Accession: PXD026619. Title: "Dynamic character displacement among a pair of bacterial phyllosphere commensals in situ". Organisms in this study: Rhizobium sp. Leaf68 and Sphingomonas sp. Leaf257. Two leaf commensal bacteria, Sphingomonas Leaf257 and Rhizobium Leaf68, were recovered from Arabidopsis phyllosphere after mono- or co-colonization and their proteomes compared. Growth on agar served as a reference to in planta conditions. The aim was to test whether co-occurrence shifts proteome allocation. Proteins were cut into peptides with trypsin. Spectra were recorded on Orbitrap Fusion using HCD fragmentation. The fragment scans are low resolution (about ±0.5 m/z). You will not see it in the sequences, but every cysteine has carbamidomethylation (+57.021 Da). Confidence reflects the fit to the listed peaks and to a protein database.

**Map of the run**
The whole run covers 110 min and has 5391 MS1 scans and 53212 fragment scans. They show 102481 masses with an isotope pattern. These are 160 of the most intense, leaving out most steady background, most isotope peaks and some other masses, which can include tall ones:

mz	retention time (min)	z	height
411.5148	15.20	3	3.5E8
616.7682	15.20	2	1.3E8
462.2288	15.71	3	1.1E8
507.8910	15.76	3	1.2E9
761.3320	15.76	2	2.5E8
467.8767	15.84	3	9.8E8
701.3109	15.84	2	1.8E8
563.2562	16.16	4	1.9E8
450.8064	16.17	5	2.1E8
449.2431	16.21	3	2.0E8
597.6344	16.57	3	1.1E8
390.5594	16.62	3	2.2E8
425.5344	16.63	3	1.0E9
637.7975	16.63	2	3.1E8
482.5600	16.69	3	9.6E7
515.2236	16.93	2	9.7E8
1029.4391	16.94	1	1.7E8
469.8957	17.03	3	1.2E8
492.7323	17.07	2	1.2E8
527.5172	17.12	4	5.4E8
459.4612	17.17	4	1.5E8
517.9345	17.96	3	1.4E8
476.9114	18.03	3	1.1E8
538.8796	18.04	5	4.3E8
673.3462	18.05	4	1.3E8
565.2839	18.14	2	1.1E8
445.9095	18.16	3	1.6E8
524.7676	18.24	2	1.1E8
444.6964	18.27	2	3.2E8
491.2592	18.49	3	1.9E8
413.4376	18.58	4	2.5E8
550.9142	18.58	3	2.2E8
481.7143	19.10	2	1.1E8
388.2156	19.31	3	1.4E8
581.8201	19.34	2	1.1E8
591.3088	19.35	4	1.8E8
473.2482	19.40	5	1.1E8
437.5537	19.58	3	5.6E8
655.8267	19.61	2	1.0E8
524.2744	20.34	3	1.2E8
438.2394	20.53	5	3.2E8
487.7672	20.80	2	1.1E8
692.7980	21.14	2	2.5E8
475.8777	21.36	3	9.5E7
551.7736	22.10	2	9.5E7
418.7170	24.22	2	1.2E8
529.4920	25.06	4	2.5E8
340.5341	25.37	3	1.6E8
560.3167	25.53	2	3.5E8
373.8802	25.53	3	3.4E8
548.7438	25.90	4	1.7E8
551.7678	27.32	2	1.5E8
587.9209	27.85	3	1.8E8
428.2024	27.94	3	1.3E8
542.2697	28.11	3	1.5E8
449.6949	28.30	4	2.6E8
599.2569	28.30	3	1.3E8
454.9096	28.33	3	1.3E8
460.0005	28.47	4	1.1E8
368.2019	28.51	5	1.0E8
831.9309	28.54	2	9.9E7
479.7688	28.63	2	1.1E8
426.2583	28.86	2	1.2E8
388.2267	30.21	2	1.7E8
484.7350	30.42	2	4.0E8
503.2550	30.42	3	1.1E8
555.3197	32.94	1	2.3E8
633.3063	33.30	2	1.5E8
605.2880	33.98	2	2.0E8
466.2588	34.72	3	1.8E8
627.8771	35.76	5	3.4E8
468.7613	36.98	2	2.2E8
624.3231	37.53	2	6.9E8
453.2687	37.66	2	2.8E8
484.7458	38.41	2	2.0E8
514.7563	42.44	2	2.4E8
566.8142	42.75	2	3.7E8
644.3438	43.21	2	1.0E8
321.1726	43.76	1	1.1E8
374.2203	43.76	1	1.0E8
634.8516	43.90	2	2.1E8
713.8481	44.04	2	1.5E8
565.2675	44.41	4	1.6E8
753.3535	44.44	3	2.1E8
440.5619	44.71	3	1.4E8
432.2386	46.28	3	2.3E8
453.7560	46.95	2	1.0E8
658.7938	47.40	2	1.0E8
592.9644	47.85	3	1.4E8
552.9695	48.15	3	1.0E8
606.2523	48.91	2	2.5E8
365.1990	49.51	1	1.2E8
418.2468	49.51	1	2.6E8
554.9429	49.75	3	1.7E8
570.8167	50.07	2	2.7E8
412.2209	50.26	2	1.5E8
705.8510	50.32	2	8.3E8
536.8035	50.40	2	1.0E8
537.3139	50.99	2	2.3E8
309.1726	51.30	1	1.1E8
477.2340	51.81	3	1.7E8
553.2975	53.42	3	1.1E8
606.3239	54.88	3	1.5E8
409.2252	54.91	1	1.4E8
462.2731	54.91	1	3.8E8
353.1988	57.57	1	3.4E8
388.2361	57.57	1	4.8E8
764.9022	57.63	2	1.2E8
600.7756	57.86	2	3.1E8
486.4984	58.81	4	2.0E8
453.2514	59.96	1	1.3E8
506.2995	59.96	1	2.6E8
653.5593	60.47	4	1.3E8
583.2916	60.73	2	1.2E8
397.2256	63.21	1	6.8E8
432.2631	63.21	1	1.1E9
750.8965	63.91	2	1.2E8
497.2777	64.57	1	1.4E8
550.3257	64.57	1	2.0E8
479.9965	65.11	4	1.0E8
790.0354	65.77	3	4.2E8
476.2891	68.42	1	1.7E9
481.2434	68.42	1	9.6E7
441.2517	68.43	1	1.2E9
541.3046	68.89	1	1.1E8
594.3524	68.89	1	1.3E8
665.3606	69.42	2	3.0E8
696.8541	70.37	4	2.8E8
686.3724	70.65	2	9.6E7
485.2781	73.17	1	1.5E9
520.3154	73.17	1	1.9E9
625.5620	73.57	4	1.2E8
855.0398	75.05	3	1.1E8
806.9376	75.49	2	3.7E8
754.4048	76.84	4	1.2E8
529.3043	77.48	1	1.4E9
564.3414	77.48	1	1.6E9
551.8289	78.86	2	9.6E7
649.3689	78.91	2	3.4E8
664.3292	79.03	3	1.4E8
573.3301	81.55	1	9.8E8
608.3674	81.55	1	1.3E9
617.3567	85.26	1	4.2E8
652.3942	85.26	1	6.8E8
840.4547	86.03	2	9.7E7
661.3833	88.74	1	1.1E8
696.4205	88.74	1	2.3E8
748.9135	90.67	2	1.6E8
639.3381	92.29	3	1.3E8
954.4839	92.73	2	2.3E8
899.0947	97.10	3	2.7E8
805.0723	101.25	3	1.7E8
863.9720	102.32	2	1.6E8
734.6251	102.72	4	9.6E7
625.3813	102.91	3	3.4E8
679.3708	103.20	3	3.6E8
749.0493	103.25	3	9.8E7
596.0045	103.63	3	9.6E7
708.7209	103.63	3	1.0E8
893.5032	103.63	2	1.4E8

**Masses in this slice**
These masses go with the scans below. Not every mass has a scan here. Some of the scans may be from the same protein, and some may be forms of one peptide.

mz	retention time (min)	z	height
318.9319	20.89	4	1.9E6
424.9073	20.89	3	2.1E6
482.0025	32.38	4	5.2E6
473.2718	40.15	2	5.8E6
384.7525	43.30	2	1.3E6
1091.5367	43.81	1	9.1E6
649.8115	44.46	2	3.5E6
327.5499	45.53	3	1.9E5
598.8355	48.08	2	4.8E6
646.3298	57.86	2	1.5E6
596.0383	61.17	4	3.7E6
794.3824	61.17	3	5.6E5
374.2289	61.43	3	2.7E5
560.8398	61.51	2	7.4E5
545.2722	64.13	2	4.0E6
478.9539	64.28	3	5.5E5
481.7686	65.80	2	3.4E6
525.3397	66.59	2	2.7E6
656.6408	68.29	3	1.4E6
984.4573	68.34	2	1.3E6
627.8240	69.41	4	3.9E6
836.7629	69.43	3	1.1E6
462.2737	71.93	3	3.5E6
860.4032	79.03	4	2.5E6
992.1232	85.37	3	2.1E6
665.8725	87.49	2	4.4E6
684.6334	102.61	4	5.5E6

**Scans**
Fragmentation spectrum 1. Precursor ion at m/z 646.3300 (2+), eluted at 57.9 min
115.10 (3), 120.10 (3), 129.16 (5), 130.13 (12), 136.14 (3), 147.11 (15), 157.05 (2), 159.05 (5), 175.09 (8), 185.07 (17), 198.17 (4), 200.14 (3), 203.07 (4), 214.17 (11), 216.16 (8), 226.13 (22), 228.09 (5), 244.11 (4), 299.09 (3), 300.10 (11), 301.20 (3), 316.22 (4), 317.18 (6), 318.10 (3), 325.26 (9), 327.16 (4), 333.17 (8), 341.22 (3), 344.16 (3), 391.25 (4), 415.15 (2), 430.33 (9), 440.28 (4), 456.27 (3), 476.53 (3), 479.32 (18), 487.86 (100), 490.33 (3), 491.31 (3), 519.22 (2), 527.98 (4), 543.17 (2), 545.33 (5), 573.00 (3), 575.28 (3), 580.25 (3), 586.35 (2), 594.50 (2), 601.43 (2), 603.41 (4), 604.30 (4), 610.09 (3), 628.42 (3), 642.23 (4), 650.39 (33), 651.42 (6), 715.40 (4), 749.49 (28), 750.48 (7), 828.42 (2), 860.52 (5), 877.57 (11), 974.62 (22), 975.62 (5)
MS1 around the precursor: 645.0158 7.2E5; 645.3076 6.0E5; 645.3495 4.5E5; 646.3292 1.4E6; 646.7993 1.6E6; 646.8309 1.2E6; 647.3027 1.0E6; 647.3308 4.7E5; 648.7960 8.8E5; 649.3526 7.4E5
Interpretation: DSDPQVYGLGIK
Confidence: secure
Source protein: Electron transfer flavoprotein-ubiquinone oxidoreductase (N4G62_06670, A0ABU5LPR7, Sphingomonas sanguinis)
Interpreted peaks: 129.16 y(1)-H2O; 130.13 y(1)-NH3; 136.14 imm. Y; 147.11 y(1); 175.09 a(2); 185.07 b(2)-H2O; 203.07 b(2); 300.10 b(3)-H2O; 317.18 y(3); 415.15 b(4); 430.33 y(4); 487.86 y(9)^2; 543.17 b(5); 545.33 y(10)^2; 642.23 b(6); 650.39 y(6); 651.42 y(6) 13C; 749.49 y(7); 750.48 y(7) 13C; 860.52 y(8)-NH3; 877.57 y(8); 974.62 y(9); 975.62 y(9) 13C

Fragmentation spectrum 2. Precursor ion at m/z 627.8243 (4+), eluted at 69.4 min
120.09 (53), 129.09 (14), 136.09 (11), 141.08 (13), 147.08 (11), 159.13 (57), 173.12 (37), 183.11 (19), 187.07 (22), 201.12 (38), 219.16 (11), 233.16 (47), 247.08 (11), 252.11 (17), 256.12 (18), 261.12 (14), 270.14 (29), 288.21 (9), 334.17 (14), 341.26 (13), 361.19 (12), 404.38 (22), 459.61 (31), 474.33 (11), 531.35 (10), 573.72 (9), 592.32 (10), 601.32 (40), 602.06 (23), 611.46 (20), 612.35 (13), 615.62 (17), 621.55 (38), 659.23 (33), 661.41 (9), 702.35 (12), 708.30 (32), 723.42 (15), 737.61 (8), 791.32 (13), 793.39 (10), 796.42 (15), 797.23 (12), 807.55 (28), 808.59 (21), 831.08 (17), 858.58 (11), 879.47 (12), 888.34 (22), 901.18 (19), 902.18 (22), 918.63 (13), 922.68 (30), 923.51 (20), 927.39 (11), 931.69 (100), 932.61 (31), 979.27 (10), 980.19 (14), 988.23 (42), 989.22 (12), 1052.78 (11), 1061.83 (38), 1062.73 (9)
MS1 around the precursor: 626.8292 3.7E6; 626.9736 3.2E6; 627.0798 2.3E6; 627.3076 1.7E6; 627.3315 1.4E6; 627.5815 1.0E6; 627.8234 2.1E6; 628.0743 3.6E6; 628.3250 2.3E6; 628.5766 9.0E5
Interpretation: LSSVFLSNTNHEEDQPVHLTLK
Confidence: probable
Source protein: Electron transfer flavoprotein-ubiquinone oxidoreductase (N4G62_06670, A0ABU5LPR7, Sphingomonas sanguinis)
Interpreted peaks: 120.09 imm. F; 129.09 y(1)-H2O; 147.08 y(1); 173.12 a(2); 183.11 b(2)-H2O; 201.12 b(2); 270.14 b(3)-H2O; 288.21 b(3); 361.19 y(3); 404.38 y(7)^2; 474.33 y(4); 611.46 y(5); 621.55 y(16)^3; 659.23 y(17)^3; 708.30 y(18)^3; 723.42 y(12)^2; 807.55 y(7); 831.08 y(14)^2; 888.34 y(15)^2; 918.63 y(8)-NH3; 931.69 y(16)^2; 988.23 y(17)^2; 1061.83 y(18)^2

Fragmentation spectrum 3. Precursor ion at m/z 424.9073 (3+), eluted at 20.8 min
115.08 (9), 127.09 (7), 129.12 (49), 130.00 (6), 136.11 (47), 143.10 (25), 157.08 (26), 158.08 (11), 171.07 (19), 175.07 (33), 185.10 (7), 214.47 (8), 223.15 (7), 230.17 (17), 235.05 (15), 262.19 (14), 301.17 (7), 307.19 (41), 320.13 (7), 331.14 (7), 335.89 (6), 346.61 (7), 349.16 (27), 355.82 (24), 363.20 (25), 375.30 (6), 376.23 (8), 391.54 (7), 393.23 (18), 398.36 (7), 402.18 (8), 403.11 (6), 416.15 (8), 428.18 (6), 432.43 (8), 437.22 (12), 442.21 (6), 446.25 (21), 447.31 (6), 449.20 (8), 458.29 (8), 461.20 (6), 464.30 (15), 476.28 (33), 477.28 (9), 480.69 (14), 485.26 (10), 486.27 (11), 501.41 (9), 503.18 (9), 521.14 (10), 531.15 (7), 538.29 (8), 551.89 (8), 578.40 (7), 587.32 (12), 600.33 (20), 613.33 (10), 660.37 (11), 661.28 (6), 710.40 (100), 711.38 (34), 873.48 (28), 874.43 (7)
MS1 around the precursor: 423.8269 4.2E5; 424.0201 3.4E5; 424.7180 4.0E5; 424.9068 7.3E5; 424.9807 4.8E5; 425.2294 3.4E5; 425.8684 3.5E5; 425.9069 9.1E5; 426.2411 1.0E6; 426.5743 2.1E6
Interpretation: VATKYPHITSR
Confidence: secure
Source protein: ATP phosphoribosyltransferase (hisG, A0A7Y7QXJ3, Sphingomonas sanguinis)
Interpreted peaks: 136.11 imm. Y; 143.10 a(2); 157.08 y(1)-H2O; 171.07 b(2); 175.07 y(1); 262.19 y(2); 307.19 y(5)^2; 355.82 y(6)^2; 363.20 y(3); 428.18 y(7)-H2O^2; 437.22 y(7)^2; 458.29 y(4)-H2O; 476.28 y(4); 477.28 y(4) 13C; 501.41 y(8)^2; 551.89 y(9)^2; 578.40 y(10)-H2O^2; 587.32 y(10)^2; 613.33 y(5); 660.37 b(6); 710.40 y(6); 711.38 y(6) 13C; 873.48 y(7); 874.43 y(7) 13C

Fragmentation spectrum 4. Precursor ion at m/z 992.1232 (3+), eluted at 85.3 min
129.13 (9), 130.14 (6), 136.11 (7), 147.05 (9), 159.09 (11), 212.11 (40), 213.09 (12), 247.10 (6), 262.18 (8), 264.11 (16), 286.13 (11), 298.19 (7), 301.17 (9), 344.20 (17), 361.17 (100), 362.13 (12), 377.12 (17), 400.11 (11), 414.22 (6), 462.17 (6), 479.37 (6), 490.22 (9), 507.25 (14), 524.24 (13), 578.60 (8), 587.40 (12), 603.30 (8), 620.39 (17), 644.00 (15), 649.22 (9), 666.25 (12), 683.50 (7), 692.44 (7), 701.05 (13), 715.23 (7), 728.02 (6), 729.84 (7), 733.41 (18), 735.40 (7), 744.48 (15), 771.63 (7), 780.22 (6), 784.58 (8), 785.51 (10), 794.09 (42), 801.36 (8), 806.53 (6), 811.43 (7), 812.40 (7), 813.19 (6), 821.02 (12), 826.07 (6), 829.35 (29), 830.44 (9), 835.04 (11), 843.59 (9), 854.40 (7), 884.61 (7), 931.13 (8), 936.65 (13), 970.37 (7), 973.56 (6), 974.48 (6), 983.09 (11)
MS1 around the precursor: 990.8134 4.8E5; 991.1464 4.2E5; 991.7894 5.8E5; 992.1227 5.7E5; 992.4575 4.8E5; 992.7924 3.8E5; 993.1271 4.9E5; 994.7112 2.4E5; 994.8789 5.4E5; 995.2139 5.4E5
Interpretation: TCDIKDPTQNINWVVPEGGGGPNYPNM with an M+1 precursor
Confidence: secure
Source protein: Electron transfer flavoprotein-ubiquinone oxidoreductase (N4G62_06670, A0ABU5LPR7, Sphingomonas sanguinis)
Interpreted peaks: 136.11 imm. Y; 159.09 imm. W; 247.10 y(2)-NH3; 262.18 b(2); 264.11 y(2); 344.20 y(3)-NH3; 361.17 y(3); 362.13 y(3) 13C; 377.12 b(3); 462.17 a(4); 490.22 b(4); 507.25 y(4)-NH3; 524.24 y(4); 587.40 b(10)^2; 644.00 b(11)^2; 701.05 b(12)^2; 715.23 b(6)-H2O; 733.41 b(6); 735.40 y(6); 794.09 b(13)^2; 812.40 b(7)-H2O; 843.59 b(14)^2

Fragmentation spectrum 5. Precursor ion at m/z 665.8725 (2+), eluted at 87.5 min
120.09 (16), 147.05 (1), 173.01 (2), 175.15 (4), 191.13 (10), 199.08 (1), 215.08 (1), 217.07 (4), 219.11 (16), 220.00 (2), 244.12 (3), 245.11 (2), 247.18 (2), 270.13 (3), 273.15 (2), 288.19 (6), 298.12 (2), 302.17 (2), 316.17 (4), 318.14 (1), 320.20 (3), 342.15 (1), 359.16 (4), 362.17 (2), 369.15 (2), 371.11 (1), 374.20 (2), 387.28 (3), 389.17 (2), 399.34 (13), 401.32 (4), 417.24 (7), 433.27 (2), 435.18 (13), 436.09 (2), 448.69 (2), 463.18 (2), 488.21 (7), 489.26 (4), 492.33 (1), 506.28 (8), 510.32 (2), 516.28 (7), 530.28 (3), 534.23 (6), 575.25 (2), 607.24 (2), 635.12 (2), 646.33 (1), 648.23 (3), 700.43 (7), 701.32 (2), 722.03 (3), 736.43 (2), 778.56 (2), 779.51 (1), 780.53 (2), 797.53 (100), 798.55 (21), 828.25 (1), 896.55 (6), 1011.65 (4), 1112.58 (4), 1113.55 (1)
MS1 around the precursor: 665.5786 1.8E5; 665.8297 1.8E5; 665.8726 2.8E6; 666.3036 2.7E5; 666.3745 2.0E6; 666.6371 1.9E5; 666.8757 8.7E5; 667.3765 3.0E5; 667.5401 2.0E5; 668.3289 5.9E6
Interpretation: FATDVPGIELIR
Confidence: secure
Source protein: ATP phosphoribosyltransferase (hisG, A0A7Y7QXJ3, Sphingomonas sanguinis)
Interpreted peaks: 175.15 y(1); 191.13 a(2); 219.11 b(2); 270.13 y(2)-H2O; 288.19 y(2); 320.20 b(3); 399.34 y(7)^2; 401.32 y(3); 417.24 b(4)-H2O; 435.18 b(4); 436.09 b(4) 13C; 506.28 a(5) or y(9)^2; 516.28 b(5)-H2O; 530.28 y(4); 534.23 b(5); 700.43 y(6); 701.32 y(6) 13C; 780.53 y(7)-NH3; 797.53 y(7); 798.55 y(7) 13C; 896.55 y(8); 1011.65 y(9); 1112.58 y(10); 1113.55 y(10) 13C

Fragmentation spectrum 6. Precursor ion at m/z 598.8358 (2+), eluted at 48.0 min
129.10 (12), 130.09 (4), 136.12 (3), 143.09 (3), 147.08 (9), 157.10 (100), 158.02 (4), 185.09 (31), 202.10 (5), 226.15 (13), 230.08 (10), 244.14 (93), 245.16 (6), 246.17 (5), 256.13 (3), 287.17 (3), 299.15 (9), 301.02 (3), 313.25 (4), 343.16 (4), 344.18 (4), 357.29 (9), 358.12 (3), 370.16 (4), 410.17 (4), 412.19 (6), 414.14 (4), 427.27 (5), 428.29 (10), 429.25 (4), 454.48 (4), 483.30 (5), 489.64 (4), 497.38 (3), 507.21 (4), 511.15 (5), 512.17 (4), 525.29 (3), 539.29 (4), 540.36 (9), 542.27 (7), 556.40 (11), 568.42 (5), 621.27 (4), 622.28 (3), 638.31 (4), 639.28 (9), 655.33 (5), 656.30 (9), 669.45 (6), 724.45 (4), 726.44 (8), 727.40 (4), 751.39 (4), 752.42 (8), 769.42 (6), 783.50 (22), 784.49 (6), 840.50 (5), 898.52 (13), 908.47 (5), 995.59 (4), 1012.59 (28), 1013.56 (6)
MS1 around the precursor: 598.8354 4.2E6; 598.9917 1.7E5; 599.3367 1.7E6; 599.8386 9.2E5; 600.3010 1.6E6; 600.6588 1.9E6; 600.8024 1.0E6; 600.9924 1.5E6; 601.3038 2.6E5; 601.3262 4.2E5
Interpretation: AINDGGLQAIPK
Confidence: secure
Source protein: Electron transfer flavoprotein-ubiquinone oxidoreductase (N4G62_06670, A0ABU5LPR7, Sphingomonas sanguinis)
Interpreted peaks: 129.10 y(1)-H2O; 147.08 y(1); 157.10 a(2); 185.09 b(2); 226.15 y(2)-H2O; 244.14 y(2); 299.15 b(3); 357.29 y(3); 414.14 b(4); 428.29 y(4); 429.25 y(4) 13C; 511.15 b(6)-NH3; 539.29 y(5)-NH3; 556.40 y(5); 669.45 y(6); 726.44 y(7); 727.40 y(7) 13C; 751.39 b(8)-H2O; 752.42 b(8)-NH3; 769.42 b(8); 783.50 y(8); 784.49 y(8) 13C; 840.50 b(9); 898.52 y(9); 995.59 y(10)-NH3; 1012.59 y(10); 1013.56 y(10) 13C

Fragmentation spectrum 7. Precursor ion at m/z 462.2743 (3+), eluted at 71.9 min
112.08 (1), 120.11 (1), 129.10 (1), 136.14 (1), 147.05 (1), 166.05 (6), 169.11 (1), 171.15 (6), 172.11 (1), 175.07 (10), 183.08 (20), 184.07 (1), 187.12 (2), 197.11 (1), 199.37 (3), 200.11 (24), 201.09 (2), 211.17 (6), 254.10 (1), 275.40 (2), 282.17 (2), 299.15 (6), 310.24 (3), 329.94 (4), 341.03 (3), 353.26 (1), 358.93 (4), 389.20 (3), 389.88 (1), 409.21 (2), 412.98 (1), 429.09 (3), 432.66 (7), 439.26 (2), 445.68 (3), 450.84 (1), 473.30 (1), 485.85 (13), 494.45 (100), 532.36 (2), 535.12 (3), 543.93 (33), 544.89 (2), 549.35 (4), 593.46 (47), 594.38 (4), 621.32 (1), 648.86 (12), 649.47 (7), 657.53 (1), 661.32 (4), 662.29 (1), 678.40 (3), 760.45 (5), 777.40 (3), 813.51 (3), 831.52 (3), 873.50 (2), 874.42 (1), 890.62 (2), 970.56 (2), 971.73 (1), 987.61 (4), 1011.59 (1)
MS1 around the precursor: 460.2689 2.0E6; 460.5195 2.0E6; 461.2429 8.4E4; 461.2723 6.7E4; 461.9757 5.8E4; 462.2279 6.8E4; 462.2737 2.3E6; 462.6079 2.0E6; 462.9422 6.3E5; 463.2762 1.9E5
Interpretation: AQVVPLVEAFRR
Confidence: secure
Source protein: a variant or close relative of ATP phosphoribosyltransferase (hisG, A0A7Y7QXJ3, Sphingomonas sanguinis)
Interpreted peaks: 175.07 y(1); 183.08 b(2)-NH3; 200.11 b(2); 282.17 b(3)-NH3; 299.15 b(3); 389.20 y(6)^2; 494.45 y(8)^2; 543.93 y(9)^2; 549.35 y(4); 593.46 y(10)^2; 648.86 y(11)-NH3^2 or y(11)-H2O^2; 661.32 y(5)-NH3; 662.29 y(5)-NH3 13C; 678.40 y(5); 760.45 y(6)-NH3; 777.40 y(6); 873.50 y(7)-NH3; 874.42 y(7)-NH3 13C; 970.56 y(8)-NH3; 971.73 y(8)-NH3 13C; 987.61 y(8)

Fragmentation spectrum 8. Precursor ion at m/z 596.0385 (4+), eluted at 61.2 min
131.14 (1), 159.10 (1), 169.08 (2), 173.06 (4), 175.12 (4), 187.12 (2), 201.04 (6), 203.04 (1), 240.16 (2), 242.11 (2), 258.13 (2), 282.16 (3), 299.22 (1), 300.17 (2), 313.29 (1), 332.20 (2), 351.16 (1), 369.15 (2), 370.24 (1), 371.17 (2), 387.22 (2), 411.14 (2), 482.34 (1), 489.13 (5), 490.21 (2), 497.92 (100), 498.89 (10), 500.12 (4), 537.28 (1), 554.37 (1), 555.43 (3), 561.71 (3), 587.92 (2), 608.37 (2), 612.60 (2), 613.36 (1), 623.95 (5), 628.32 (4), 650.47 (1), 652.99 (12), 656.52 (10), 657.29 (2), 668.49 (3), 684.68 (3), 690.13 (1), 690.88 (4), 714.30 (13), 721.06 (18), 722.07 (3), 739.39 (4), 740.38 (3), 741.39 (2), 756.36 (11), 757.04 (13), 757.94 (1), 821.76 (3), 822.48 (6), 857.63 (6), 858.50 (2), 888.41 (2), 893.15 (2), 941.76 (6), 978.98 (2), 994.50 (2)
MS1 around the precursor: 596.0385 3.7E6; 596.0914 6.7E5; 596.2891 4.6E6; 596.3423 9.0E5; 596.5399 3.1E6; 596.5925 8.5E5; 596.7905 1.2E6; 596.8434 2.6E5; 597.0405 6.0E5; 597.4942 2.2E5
Interpretation: ISVAEPAAMAESDDPRGWSHVR
Confidence: secure
Source protein: ATP phosphoribosyltransferase (hisG, A0A7Y7QXJ3, Sphingomonas sanguinis)
Interpreted peaks: 173.06 a(2); 175.12 y(1); 201.04 b(2); 282.16 b(3)-H2O; 411.14 y(3); 497.92 y(8)^2 or y(4); 555.43 y(9)^2; 656.52 y(11)^2; 668.49 b(7); 721.06 y(12)^2; 739.39 b(8); 756.36 y(13)^2; 857.63 y(15)^2; 893.15 y(16)^2

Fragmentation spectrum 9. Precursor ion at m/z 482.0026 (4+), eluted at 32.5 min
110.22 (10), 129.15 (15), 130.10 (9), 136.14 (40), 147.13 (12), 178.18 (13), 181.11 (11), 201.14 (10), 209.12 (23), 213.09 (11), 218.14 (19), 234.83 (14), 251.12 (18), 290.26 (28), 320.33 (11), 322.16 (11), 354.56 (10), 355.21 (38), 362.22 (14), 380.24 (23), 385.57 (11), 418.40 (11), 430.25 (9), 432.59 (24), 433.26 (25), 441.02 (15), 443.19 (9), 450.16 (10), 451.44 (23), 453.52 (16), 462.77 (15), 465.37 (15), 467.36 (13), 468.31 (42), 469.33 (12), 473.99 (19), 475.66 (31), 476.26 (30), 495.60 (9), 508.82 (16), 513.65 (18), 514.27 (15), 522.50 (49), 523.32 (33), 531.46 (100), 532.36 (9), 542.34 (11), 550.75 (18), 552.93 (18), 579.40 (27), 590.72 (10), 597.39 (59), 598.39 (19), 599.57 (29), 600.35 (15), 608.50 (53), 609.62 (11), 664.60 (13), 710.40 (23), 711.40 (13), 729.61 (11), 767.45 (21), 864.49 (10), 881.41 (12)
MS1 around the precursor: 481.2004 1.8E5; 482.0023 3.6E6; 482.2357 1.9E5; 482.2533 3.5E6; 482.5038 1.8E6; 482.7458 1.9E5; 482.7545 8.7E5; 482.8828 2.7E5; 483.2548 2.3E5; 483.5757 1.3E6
Interpretation: DGTRKPDYQPGLELHAK
Confidence: secure
Source protein: Electron transfer flavoprotein-ubiquinone oxidoreductase (N4G62_06670, A0ABU5LPR7, Sphingomonas sanguinis)
Interpreted peaks: 129.15 y(1)-H2O; 136.14 imm. Y; 147.13 y(1); 201.14 y(2)-NH3; 218.14 y(2); 234.83 y(4)^2; 355.21 y(3); 430.25 b(4); 467.36 b(8)^2; 468.31 y(4); 469.33 y(4) 13C; 531.46 b(9)^2; 597.39 y(5); 598.39 y(5) 13C; 608.50 b(11)^2; 710.40 y(6); 711.40 y(6) 13C; 729.61 b(13)^2; 767.45 y(7); 864.49 y(8)

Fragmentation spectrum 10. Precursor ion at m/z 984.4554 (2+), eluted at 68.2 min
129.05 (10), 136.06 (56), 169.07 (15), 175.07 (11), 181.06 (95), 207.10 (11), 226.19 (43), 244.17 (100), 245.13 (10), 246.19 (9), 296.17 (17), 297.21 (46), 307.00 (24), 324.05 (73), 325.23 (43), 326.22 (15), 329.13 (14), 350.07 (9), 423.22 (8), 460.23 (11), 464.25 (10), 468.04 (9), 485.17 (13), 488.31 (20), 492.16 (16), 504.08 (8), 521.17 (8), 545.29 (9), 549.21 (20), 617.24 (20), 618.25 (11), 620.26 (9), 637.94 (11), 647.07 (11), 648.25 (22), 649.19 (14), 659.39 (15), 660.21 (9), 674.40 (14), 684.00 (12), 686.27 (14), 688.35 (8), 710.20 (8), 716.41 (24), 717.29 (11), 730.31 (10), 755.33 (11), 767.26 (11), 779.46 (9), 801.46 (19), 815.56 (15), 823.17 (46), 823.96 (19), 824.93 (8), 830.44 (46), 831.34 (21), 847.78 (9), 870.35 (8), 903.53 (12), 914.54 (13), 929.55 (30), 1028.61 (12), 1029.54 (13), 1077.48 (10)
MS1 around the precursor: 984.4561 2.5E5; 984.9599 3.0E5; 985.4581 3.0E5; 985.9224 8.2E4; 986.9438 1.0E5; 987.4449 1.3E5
Interpretation: YCPAGVYEVVGVEEGDPK
Confidence: secure
Source protein: Electron transfer flavoprotein-ubiquinone oxidoreductase (N4G62_06670, A0ABU5LPR7, Sphingomonas sanguinis)
Interpreted peaks: 129.05 y(1)-H2O; 226.19 y(2)-H2O; 244.17 y(2); 296.17 a(2); 324.05 b(2); 464.25 a(4); 492.16 b(4); 521.17 a(5); 545.29 y(5); 549.21 b(5); 620.26 a(6); 648.25 b(6); 674.40 y(6); 755.33 y(7)-H2O; 823.17 y(16)^2; 830.44 y(8); 831.34 y(8) 13C; 929.55 y(9); 1028.61 y(10)

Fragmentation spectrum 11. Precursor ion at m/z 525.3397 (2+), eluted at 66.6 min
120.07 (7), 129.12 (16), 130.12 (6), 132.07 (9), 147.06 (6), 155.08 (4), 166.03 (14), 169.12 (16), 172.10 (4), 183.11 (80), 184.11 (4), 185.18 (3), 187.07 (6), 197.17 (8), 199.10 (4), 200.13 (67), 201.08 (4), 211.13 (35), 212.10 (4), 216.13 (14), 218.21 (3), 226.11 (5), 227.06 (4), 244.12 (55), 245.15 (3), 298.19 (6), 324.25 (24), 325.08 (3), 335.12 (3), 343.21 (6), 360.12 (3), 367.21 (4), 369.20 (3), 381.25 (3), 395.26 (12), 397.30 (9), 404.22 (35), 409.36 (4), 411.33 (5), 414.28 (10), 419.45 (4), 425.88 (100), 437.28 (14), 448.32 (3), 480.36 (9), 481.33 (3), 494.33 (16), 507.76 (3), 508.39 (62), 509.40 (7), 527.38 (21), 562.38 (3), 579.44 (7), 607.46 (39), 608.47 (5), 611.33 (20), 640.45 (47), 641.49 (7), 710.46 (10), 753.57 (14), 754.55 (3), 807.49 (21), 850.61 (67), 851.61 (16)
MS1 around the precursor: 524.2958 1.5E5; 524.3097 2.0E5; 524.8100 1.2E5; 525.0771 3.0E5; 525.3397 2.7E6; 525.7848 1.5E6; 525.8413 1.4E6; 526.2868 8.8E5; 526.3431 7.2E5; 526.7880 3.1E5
Interpretation: AQPLIIAVPK
Confidence: secure
Source protein: ATP phosphoribosyltransferase (hisG, A0A7Y7QXJ3, Sphingomonas sanguinis)
Interpreted peaks: 129.12 y(1)-H2O; 147.06 y(1); 172.10 a(2); 183.11 b(2)-NH3; 200.13 b(2); 226.11 y(2)-H2O; 244.12 y(2); 343.21 y(3); 397.30 y(4)-NH3; 414.28 y(4); 425.88 y(8)^2; 527.38 y(5); 640.45 y(6); 641.49 y(6) 13C; 753.57 y(7); 754.55 y(7) 13C; 850.61 y(8); 851.61 y(8) 13C

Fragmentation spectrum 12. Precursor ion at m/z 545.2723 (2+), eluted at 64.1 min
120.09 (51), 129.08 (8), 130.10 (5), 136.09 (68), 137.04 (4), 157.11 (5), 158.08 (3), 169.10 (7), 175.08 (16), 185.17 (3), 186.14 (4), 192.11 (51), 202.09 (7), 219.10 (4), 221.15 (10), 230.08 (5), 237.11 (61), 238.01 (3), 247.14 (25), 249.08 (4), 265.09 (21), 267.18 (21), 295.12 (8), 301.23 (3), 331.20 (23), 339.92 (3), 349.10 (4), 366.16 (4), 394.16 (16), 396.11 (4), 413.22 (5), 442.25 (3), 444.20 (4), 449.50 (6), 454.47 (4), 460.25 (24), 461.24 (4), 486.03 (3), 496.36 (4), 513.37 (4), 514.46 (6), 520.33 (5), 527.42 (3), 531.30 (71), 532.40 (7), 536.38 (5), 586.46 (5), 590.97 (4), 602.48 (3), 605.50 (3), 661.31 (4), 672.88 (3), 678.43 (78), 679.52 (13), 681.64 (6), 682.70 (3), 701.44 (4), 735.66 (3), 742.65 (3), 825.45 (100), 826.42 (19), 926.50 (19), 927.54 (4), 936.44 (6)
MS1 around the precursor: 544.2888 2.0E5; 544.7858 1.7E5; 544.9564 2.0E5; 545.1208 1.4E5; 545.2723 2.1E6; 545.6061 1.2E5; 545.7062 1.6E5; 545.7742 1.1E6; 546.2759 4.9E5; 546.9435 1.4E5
Interpretation: YTFFAEGVR
Confidence: secure
Source protein: Electron transfer flavoprotein-ubiquinone oxidoreductase (N4G62_06670, A0ABU5LPR7, Sphingomonas sanguinis)
Interpreted peaks: 120.09 imm. F; 157.11 y(1)-H2O; 175.08 y(1); 237.11 a(2); 247.14 b(2)-H2O; 265.09 b(2); 331.20 y(3); 394.16 b(3)-H2O; 413.22 y(7)^2; 442.25 y(4)-H2O; 460.25 y(4); 461.24 y(4) 13C; 513.37 y(5)-H2O; 531.30 y(5); 532.40 y(5) 13C; 661.31 y(6)-NH3; 678.43 y(6); 679.52 y(6) 13C; 825.45 y(7); 826.42 y(7) 13C; 926.50 y(8); 927.54 y(8) 13C

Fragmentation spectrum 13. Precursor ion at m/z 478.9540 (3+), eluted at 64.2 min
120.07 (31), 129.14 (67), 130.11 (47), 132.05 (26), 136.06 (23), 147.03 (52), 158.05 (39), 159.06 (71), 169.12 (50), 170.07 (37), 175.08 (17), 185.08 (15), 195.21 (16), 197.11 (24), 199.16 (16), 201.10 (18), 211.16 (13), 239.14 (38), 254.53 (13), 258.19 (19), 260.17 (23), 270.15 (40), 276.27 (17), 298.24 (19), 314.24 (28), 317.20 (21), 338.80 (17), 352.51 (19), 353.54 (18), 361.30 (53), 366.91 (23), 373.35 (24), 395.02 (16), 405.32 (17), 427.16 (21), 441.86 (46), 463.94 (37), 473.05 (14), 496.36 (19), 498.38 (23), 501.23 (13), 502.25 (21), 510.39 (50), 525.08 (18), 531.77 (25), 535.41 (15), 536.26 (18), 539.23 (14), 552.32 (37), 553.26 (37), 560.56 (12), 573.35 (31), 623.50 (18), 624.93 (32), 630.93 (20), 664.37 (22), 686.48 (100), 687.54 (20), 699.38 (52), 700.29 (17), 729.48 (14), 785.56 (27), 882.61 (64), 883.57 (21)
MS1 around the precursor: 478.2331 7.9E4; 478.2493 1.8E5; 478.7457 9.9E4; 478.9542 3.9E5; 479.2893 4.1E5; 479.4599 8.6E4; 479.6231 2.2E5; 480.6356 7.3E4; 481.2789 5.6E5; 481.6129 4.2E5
Interpretation: WKTHPVIAELLK
Confidence: secure
Source protein: Electron transfer flavoprotein-ubiquinone oxidoreductase (N4G62_06670, A0ABU5LPR7, Sphingomonas sanguinis)
Interpreted peaks: 129.14 y(1)-H2O; 147.03 y(1); 158.05 b(2)^2; 159.06 imm. W; 260.17 y(2); 373.35 y(3); 441.86 y(8)^2; 473.05 prec-H2O^3; 502.25 y(4); 510.39 y(9)^2; 531.77 b(9)^2; 536.26 b(4)-NH3; 553.26 b(4); 573.35 y(5); 624.93 y(11)^2; 686.48 y(6); 687.54 y(6) 13C; 785.56 y(7); 882.61 y(8); 883.57 y(8) 13C

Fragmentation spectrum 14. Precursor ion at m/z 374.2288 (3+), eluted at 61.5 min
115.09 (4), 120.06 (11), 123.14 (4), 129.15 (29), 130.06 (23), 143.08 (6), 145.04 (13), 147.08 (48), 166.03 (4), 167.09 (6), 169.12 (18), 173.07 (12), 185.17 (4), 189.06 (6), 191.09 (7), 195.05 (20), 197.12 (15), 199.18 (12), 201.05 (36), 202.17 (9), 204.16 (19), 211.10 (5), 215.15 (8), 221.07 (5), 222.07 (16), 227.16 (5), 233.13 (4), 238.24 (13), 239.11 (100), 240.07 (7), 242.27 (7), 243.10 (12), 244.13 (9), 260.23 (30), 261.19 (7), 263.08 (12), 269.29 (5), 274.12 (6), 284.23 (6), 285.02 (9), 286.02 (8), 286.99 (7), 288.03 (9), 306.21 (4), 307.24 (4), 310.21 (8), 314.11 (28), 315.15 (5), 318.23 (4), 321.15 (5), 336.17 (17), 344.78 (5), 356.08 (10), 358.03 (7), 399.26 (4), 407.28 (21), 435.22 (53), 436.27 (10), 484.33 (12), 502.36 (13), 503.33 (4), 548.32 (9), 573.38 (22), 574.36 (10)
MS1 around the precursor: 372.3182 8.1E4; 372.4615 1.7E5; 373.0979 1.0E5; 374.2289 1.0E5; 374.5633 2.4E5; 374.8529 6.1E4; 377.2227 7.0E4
Compared with scan 13, this peptide measures about 314.18 Da lighter. Shared peaks include scan 13's y(1), y(2), y(4) and y(5). Moved by the same mass: scan 13's b(4) to 239.11 (b(2) here).
Interpretation: THPVIAELLK
Confidence: secure
Source protein: Electron transfer flavoprotein-ubiquinone oxidoreductase (N4G62_06670, A0ABU5LPR7, Sphingomonas sanguinis)
Interpreted peaks: 120.06 b(2)^2; 129.15 y(1)-H2O; 147.08 y(1); 211.10 a(2); 221.07 b(2)-H2O; 239.11 b(2); 260.23 y(2); 310.21 b(6)^2; 336.17 b(3); 407.28 a(4); 435.22 b(4); 436.27 b(4) 13C; 484.33 y(4)-H2O; 502.36 y(4); 503.33 y(4) 13C; 548.32 b(5); 573.38 y(5); 574.36 y(5) 13C

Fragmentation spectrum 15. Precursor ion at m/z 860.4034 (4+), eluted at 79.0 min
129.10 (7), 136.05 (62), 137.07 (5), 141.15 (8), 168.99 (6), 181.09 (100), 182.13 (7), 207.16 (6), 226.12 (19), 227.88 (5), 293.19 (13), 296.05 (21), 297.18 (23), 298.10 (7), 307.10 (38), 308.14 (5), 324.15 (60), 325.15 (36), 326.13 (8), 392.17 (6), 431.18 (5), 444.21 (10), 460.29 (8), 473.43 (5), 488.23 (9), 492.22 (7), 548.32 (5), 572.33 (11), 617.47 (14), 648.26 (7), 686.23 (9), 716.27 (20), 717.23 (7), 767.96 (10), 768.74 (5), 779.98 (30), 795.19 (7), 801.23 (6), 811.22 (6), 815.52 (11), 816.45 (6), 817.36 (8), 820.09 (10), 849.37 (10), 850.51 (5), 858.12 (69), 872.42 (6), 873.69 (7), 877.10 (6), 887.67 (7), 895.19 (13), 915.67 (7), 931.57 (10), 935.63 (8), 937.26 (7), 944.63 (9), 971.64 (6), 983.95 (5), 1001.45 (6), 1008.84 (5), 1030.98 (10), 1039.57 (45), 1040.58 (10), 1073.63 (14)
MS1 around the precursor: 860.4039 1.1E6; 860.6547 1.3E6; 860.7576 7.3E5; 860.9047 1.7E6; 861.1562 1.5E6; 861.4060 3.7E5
Compared with scan 10, the neutral mass is about 1470.69 Da heavier. Recurring here: that scan's b(2), b(4) and b(6).
Interpretation: YCPAGVYEVVGVEEGDPKFVINAQNCVHCK
Confidence: probable
Source protein: Electron transfer flavoprotein-ubiquinone oxidoreductase (N4G62_06670, A0ABU5LPR7, Sphingomonas sanguinis)
Interpreted peaks: 129.10 y(1)-H2O; 136.05 imm. Y; 296.05 a(2); 307.10 y(2); 324.15 b(2); 444.21 y(3); 473.43 y(7)^2; 492.22 b(4); 648.26 b(6); 686.23 y(5)-NH3; 767.96 y(20)^3; 811.22 b(7); 817.36 y(6); 858.12 y(14)^2; 915.67 y(15)^2; 931.57 y(24)^3; 1008.84 y(17)^2; 1039.57 b(9); 1040.58 b(9) 13C

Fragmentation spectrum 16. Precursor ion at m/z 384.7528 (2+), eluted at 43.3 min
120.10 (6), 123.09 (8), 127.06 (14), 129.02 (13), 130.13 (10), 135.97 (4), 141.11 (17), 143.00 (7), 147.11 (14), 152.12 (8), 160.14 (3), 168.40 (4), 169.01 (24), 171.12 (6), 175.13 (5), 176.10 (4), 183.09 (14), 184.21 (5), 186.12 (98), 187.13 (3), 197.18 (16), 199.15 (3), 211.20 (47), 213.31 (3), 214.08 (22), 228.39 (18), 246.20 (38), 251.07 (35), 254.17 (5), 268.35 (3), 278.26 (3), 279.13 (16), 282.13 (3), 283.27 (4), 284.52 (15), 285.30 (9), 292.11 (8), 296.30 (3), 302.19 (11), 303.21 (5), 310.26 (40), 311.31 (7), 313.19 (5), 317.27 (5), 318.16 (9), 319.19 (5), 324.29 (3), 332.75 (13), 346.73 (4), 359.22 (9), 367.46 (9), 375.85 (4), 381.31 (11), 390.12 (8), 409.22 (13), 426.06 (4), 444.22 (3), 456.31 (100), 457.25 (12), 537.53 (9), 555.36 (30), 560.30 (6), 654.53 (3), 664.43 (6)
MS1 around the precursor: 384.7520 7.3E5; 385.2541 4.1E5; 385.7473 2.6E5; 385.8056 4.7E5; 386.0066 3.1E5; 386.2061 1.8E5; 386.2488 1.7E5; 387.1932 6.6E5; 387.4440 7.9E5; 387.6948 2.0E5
Interpretation: NVVPLVK
Confidence: secure
Source protein: Electron transfer flavoprotein-ubiquinone oxidoreductase (N4G62_06670, A0ABU5LPR7, Sphingomonas sanguinis)
Interpreted peaks: 129.02 y(1)-H2O; 147.11 y(1); 186.12 a(2); 197.18 b(2)-NH3; 214.08 b(2); 246.20 y(2); 296.30 b(3)-NH3; 313.19 b(3); 359.22 y(3); 456.31 y(4); 457.25 y(4) 13C; 555.36 y(5); 654.53 y(6)

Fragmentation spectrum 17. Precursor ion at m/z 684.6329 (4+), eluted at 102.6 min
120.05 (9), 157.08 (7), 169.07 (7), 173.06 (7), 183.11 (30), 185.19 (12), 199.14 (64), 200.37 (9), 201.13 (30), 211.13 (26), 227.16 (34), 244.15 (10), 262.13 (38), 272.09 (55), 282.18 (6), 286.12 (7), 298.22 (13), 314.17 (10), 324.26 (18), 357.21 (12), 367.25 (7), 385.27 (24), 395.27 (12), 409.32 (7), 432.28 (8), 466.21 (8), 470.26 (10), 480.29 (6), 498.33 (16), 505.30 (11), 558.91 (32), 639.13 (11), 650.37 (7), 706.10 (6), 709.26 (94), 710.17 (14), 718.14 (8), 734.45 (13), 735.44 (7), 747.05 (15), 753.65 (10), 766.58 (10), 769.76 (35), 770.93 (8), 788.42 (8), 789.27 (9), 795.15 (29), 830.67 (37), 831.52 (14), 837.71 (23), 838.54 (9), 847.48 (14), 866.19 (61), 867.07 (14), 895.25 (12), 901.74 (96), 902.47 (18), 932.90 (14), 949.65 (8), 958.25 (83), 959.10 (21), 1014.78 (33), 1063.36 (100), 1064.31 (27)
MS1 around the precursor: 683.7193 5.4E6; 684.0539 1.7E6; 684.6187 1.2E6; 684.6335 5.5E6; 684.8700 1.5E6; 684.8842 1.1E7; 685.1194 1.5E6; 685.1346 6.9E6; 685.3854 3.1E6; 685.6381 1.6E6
Interpretation: ILAEALPLLAAAGIRPEPAFTDKDSR
Confidence: secure
Source protein: ATP phosphoribosyltransferase (hisG, A0A7Y7QXJ3, Sphingomonas sanguinis)
Interpreted peaks: 120.05 imm. F; 157.08 y(1)-H2O; 199.14 a(2); 227.16 b(2); 244.15 y(2)-H2O; 262.13 y(2); 298.22 b(3); 409.32 b(4)-H2O; 470.26 y(8)^2 or a(5); 480.29 b(5)-H2O; 498.33 b(5); 505.30 y(4); 639.13 y(18)^3; 650.37 b(14)-H2O^2; 709.26 y(20)^3; 747.05 y(21)^3; 766.58 y(13)^2; 795.15 y(14)^2; 830.67 y(15)^2; 866.19 y(16)^2; 901.74 y(17)^2; 958.25 y(18)^2; 1014.78 y(19)^2; 1063.36 y(20)^2

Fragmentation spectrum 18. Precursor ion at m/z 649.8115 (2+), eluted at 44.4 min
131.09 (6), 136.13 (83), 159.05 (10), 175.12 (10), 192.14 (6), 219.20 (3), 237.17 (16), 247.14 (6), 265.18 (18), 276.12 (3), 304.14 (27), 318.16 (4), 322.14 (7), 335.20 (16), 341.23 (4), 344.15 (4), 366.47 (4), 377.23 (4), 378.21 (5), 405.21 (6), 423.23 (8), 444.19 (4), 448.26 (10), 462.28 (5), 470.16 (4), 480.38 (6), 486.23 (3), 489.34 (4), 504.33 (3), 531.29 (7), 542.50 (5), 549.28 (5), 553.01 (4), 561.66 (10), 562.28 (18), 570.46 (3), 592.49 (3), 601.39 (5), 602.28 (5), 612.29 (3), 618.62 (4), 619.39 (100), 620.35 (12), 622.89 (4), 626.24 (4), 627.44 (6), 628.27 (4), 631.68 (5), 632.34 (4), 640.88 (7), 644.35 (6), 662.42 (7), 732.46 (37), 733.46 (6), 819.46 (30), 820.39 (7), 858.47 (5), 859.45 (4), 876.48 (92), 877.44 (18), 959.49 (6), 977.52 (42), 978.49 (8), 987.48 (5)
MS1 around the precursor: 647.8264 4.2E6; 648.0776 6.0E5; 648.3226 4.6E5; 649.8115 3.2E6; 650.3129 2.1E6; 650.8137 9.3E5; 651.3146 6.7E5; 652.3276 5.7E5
Interpretation: GTYTGSLGNLCR
Confidence: secure
Source protein: Electron transfer flavoprotein-ubiquinone oxidoreductase (N4G62_06670, A0ABU5LPR7, Sphingomonas sanguinis)
Interpreted peaks: 131.09 a(2); 136.13 imm. Y; 159.05 b(2); 175.12 y(1); 304.14 b(3)-H2O; 318.16 y(2)-NH3; 322.14 b(3); 335.20 y(2); 405.21 b(4)-H2O; 423.23 b(4); 448.26 y(3); 462.28 b(5)-H2O; 489.34 y(9)^2; 549.28 b(6)-H2O; 562.28 y(4); 601.39 y(5)-H2O; 619.39 y(5); 620.35 y(5) 13C; 640.88 prec-H2O^2; 662.42 b(7)-H2O; 732.46 y(6); 733.46 y(6) 13C; 819.46 y(7); 820.39 y(7) 13C; 858.47 y(8)-H2O; 876.48 y(8); 877.44 y(8) 13C; 959.49 y(9)-H2O; 977.52 y(9); 978.49 y(9) 13C

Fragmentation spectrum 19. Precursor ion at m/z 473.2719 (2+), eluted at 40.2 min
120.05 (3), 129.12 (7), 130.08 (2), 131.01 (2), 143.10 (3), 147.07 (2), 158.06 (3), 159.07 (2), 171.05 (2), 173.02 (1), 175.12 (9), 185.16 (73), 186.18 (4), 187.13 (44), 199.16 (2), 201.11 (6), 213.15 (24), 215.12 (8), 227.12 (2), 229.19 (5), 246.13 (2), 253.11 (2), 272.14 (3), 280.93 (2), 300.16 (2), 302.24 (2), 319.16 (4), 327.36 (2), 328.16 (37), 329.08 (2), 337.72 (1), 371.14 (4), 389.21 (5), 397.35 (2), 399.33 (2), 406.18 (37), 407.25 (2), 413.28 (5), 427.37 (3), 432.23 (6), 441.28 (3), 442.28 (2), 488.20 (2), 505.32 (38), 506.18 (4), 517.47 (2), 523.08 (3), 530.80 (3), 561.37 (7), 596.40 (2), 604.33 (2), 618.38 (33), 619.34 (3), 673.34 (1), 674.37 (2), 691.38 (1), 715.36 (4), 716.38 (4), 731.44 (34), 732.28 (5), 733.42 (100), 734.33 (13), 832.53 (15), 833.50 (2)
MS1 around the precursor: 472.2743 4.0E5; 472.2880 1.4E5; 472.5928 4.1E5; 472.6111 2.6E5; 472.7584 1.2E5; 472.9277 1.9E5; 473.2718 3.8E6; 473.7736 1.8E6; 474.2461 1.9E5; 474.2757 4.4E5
Interpretation: IVDLVSSGR
Confidence: secure
Source protein: ATP phosphoribosyltransferase (hisG, A0A7Y7QXJ3, Sphingomonas sanguinis)
Interpreted peaks: 158.06 y(1)-NH3; 175.12 y(1); 185.16 a(2); 213.15 b(2); 215.12 y(2)-NH3; 302.24 y(3)-NH3; 319.16 y(3); 328.16 b(3); 389.21 y(4)-NH3; 406.18 y(4); 407.25 y(4) 13C; 413.28 a(4); 441.28 b(4); 505.32 y(5); 506.18 y(5) 13C; 618.38 y(6); 619.34 y(6) 13C; 715.36 y(7)-H2O; 733.42 y(7); 734.33 y(7) 13C; 832.53 y(8); 833.50 y(8) 13C

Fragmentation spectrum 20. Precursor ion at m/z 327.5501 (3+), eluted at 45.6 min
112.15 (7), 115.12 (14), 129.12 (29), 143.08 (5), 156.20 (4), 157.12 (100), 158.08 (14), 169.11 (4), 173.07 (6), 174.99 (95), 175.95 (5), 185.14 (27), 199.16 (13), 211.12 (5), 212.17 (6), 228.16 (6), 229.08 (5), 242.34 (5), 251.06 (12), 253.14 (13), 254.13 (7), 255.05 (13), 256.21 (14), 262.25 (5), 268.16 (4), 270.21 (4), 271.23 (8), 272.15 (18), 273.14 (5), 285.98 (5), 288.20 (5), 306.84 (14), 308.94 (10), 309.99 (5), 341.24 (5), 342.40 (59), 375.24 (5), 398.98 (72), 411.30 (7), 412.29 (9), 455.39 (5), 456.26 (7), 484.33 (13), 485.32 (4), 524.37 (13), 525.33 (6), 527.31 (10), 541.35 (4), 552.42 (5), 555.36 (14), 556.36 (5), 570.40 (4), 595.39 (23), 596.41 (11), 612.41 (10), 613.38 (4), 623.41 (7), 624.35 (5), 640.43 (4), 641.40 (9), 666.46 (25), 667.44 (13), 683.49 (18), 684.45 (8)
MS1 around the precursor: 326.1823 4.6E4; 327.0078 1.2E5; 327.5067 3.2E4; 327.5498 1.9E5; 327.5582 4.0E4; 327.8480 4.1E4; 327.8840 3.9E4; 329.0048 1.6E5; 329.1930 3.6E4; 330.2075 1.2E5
Interpretation: ALIAALRPR
Confidence: secure
Source protein: Cysteine hydrolase (N4G62_17430, A0ABU5LV52, Sphingomonas sanguinis)
Interpreted peaks: 157.12 a(2) or y(1)-H2O; 174.99 y(1); 185.14 b(2); 270.21 a(3); 271.23 y(4)^2; 272.15 y(2); 306.84 y(5)^2; 342.40 y(6)^2; 398.98 y(7)^2; 411.30 y(3)-NH3; 455.39 y(8)^2; 524.37 y(4)-NH3; 541.35 y(4); 595.39 y(5)-NH3; 596.41 y(5)-NH3 13C; 612.41 y(5); 613.38 y(5) 13C; 666.46 y(6)-NH3; 667.44 y(6)-NH3 13C; 683.49 y(6); 684.45 y(6) 13C

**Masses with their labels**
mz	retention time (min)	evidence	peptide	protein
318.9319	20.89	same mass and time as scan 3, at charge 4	VATKYPHITSR	hisG
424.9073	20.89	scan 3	VATKYPHITSR	hisG
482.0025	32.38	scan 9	DGTRKPDYQPGLELHAK	Electron transfer flavoprotein-ubiquinone oxidoreductase (A0ABU5LPR7)
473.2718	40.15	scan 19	IVDLVSSGR	hisG
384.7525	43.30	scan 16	NVVPLVK	Electron transfer flavoprotein-ubiquinone oxidoreductase (A0ABU5LPR7)
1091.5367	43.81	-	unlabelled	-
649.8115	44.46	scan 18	GTYTGSLGNLCR	Electron transfer flavoprotein-ubiquinone oxidoreductase (A0ABU5LPR7)
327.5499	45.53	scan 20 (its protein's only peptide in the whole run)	ALIAALRPR	Cysteine hydrolase (A0ABU5LV52) (rests on one peptide)
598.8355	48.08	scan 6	AINDGGLQAIPK	Electron transfer flavoprotein-ubiquinone oxidoreductase (A0ABU5LPR7)
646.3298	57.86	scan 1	DSDPQVYGLGIK	Electron transfer flavoprotein-ubiquinone oxidoreductase (A0ABU5LPR7)
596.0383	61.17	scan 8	ISVAEPAAMAESDDPRGWSHVR	hisG
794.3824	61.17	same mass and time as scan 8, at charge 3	ISVAEPAAMAESDDPRGWSHVR	hisG
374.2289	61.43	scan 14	THPVIAELLK	Electron transfer flavoprotein-ubiquinone oxidoreductase (A0ABU5LPR7)
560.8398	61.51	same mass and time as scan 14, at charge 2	THPVIAELLK	Electron transfer flavoprotein-ubiquinone oxidoreductase (A0ABU5LPR7)
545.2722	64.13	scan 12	YTFFAEGVR	Electron transfer flavoprotein-ubiquinone oxidoreductase (A0ABU5LPR7)
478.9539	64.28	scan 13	WKTHPVIAELLK	Electron transfer flavoprotein-ubiquinone oxidoreductase (A0ABU5LPR7)
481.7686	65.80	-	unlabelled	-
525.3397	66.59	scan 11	AQPLIIAVPK	hisG
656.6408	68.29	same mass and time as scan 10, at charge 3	YCPAGVYEVVGVEEGDPK	Electron transfer flavoprotein-ubiquinone oxidoreductase (A0ABU5LPR7)
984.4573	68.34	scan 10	YCPAGVYEVVGVEEGDPK	Electron transfer flavoprotein-ubiquinone oxidoreductase (A0ABU5LPR7)
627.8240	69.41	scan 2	LSSVFLSNTNHEEDQPVHLTLK	Electron transfer flavoprotein-ubiquinone oxidoreductase (A0ABU5LPR7)
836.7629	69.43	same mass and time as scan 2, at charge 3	LSSVFLSNTNHEEDQPVHLTLK	Electron transfer flavoprotein-ubiquinone oxidoreductase (A0ABU5LPR7)
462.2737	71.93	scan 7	AQVVPLVEAFRR	a variant or close relative of hisG
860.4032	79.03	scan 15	YCPAGVYEVVGVEEGDPKFVINAQNCVHCK	Electron transfer flavoprotein-ubiquinone oxidoreductase (A0ABU5LPR7)
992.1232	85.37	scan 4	TCDIKDPTQNINWVVPEGGGGPNYPNM with an M+1 precursor	Electron transfer flavoprotein-ubiquinone oxidoreductase (A0ABU5LPR7)
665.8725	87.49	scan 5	FATDVPGIELIR	hisG
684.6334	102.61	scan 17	ILAEALPLLAAAGIRPEPAFTDKDSR	hisG

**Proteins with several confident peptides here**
- Scans 1, 2, 4, 6, 9, 10, 12, 13, 14, 15, 16 and 18: 12 peptides of Electron transfer flavoprotein-ubiquinone oxidoreductase (N4G62_06670, A0ABU5LPR7, Sphingomonas sanguinis). These scans cover residues 112-123, 166-191, 207-218, 283-294, 305-316, 388-394, 454-475 and 495-551 of its 551 residues.
- Scans 3, 5, 7, 8, 11, 17 and 19: 7 peptides of ATP phosphoribosyltransferase (hisG, A0A7Y7QXJ3, Sphingomonas sanguinis) or of its close relatives.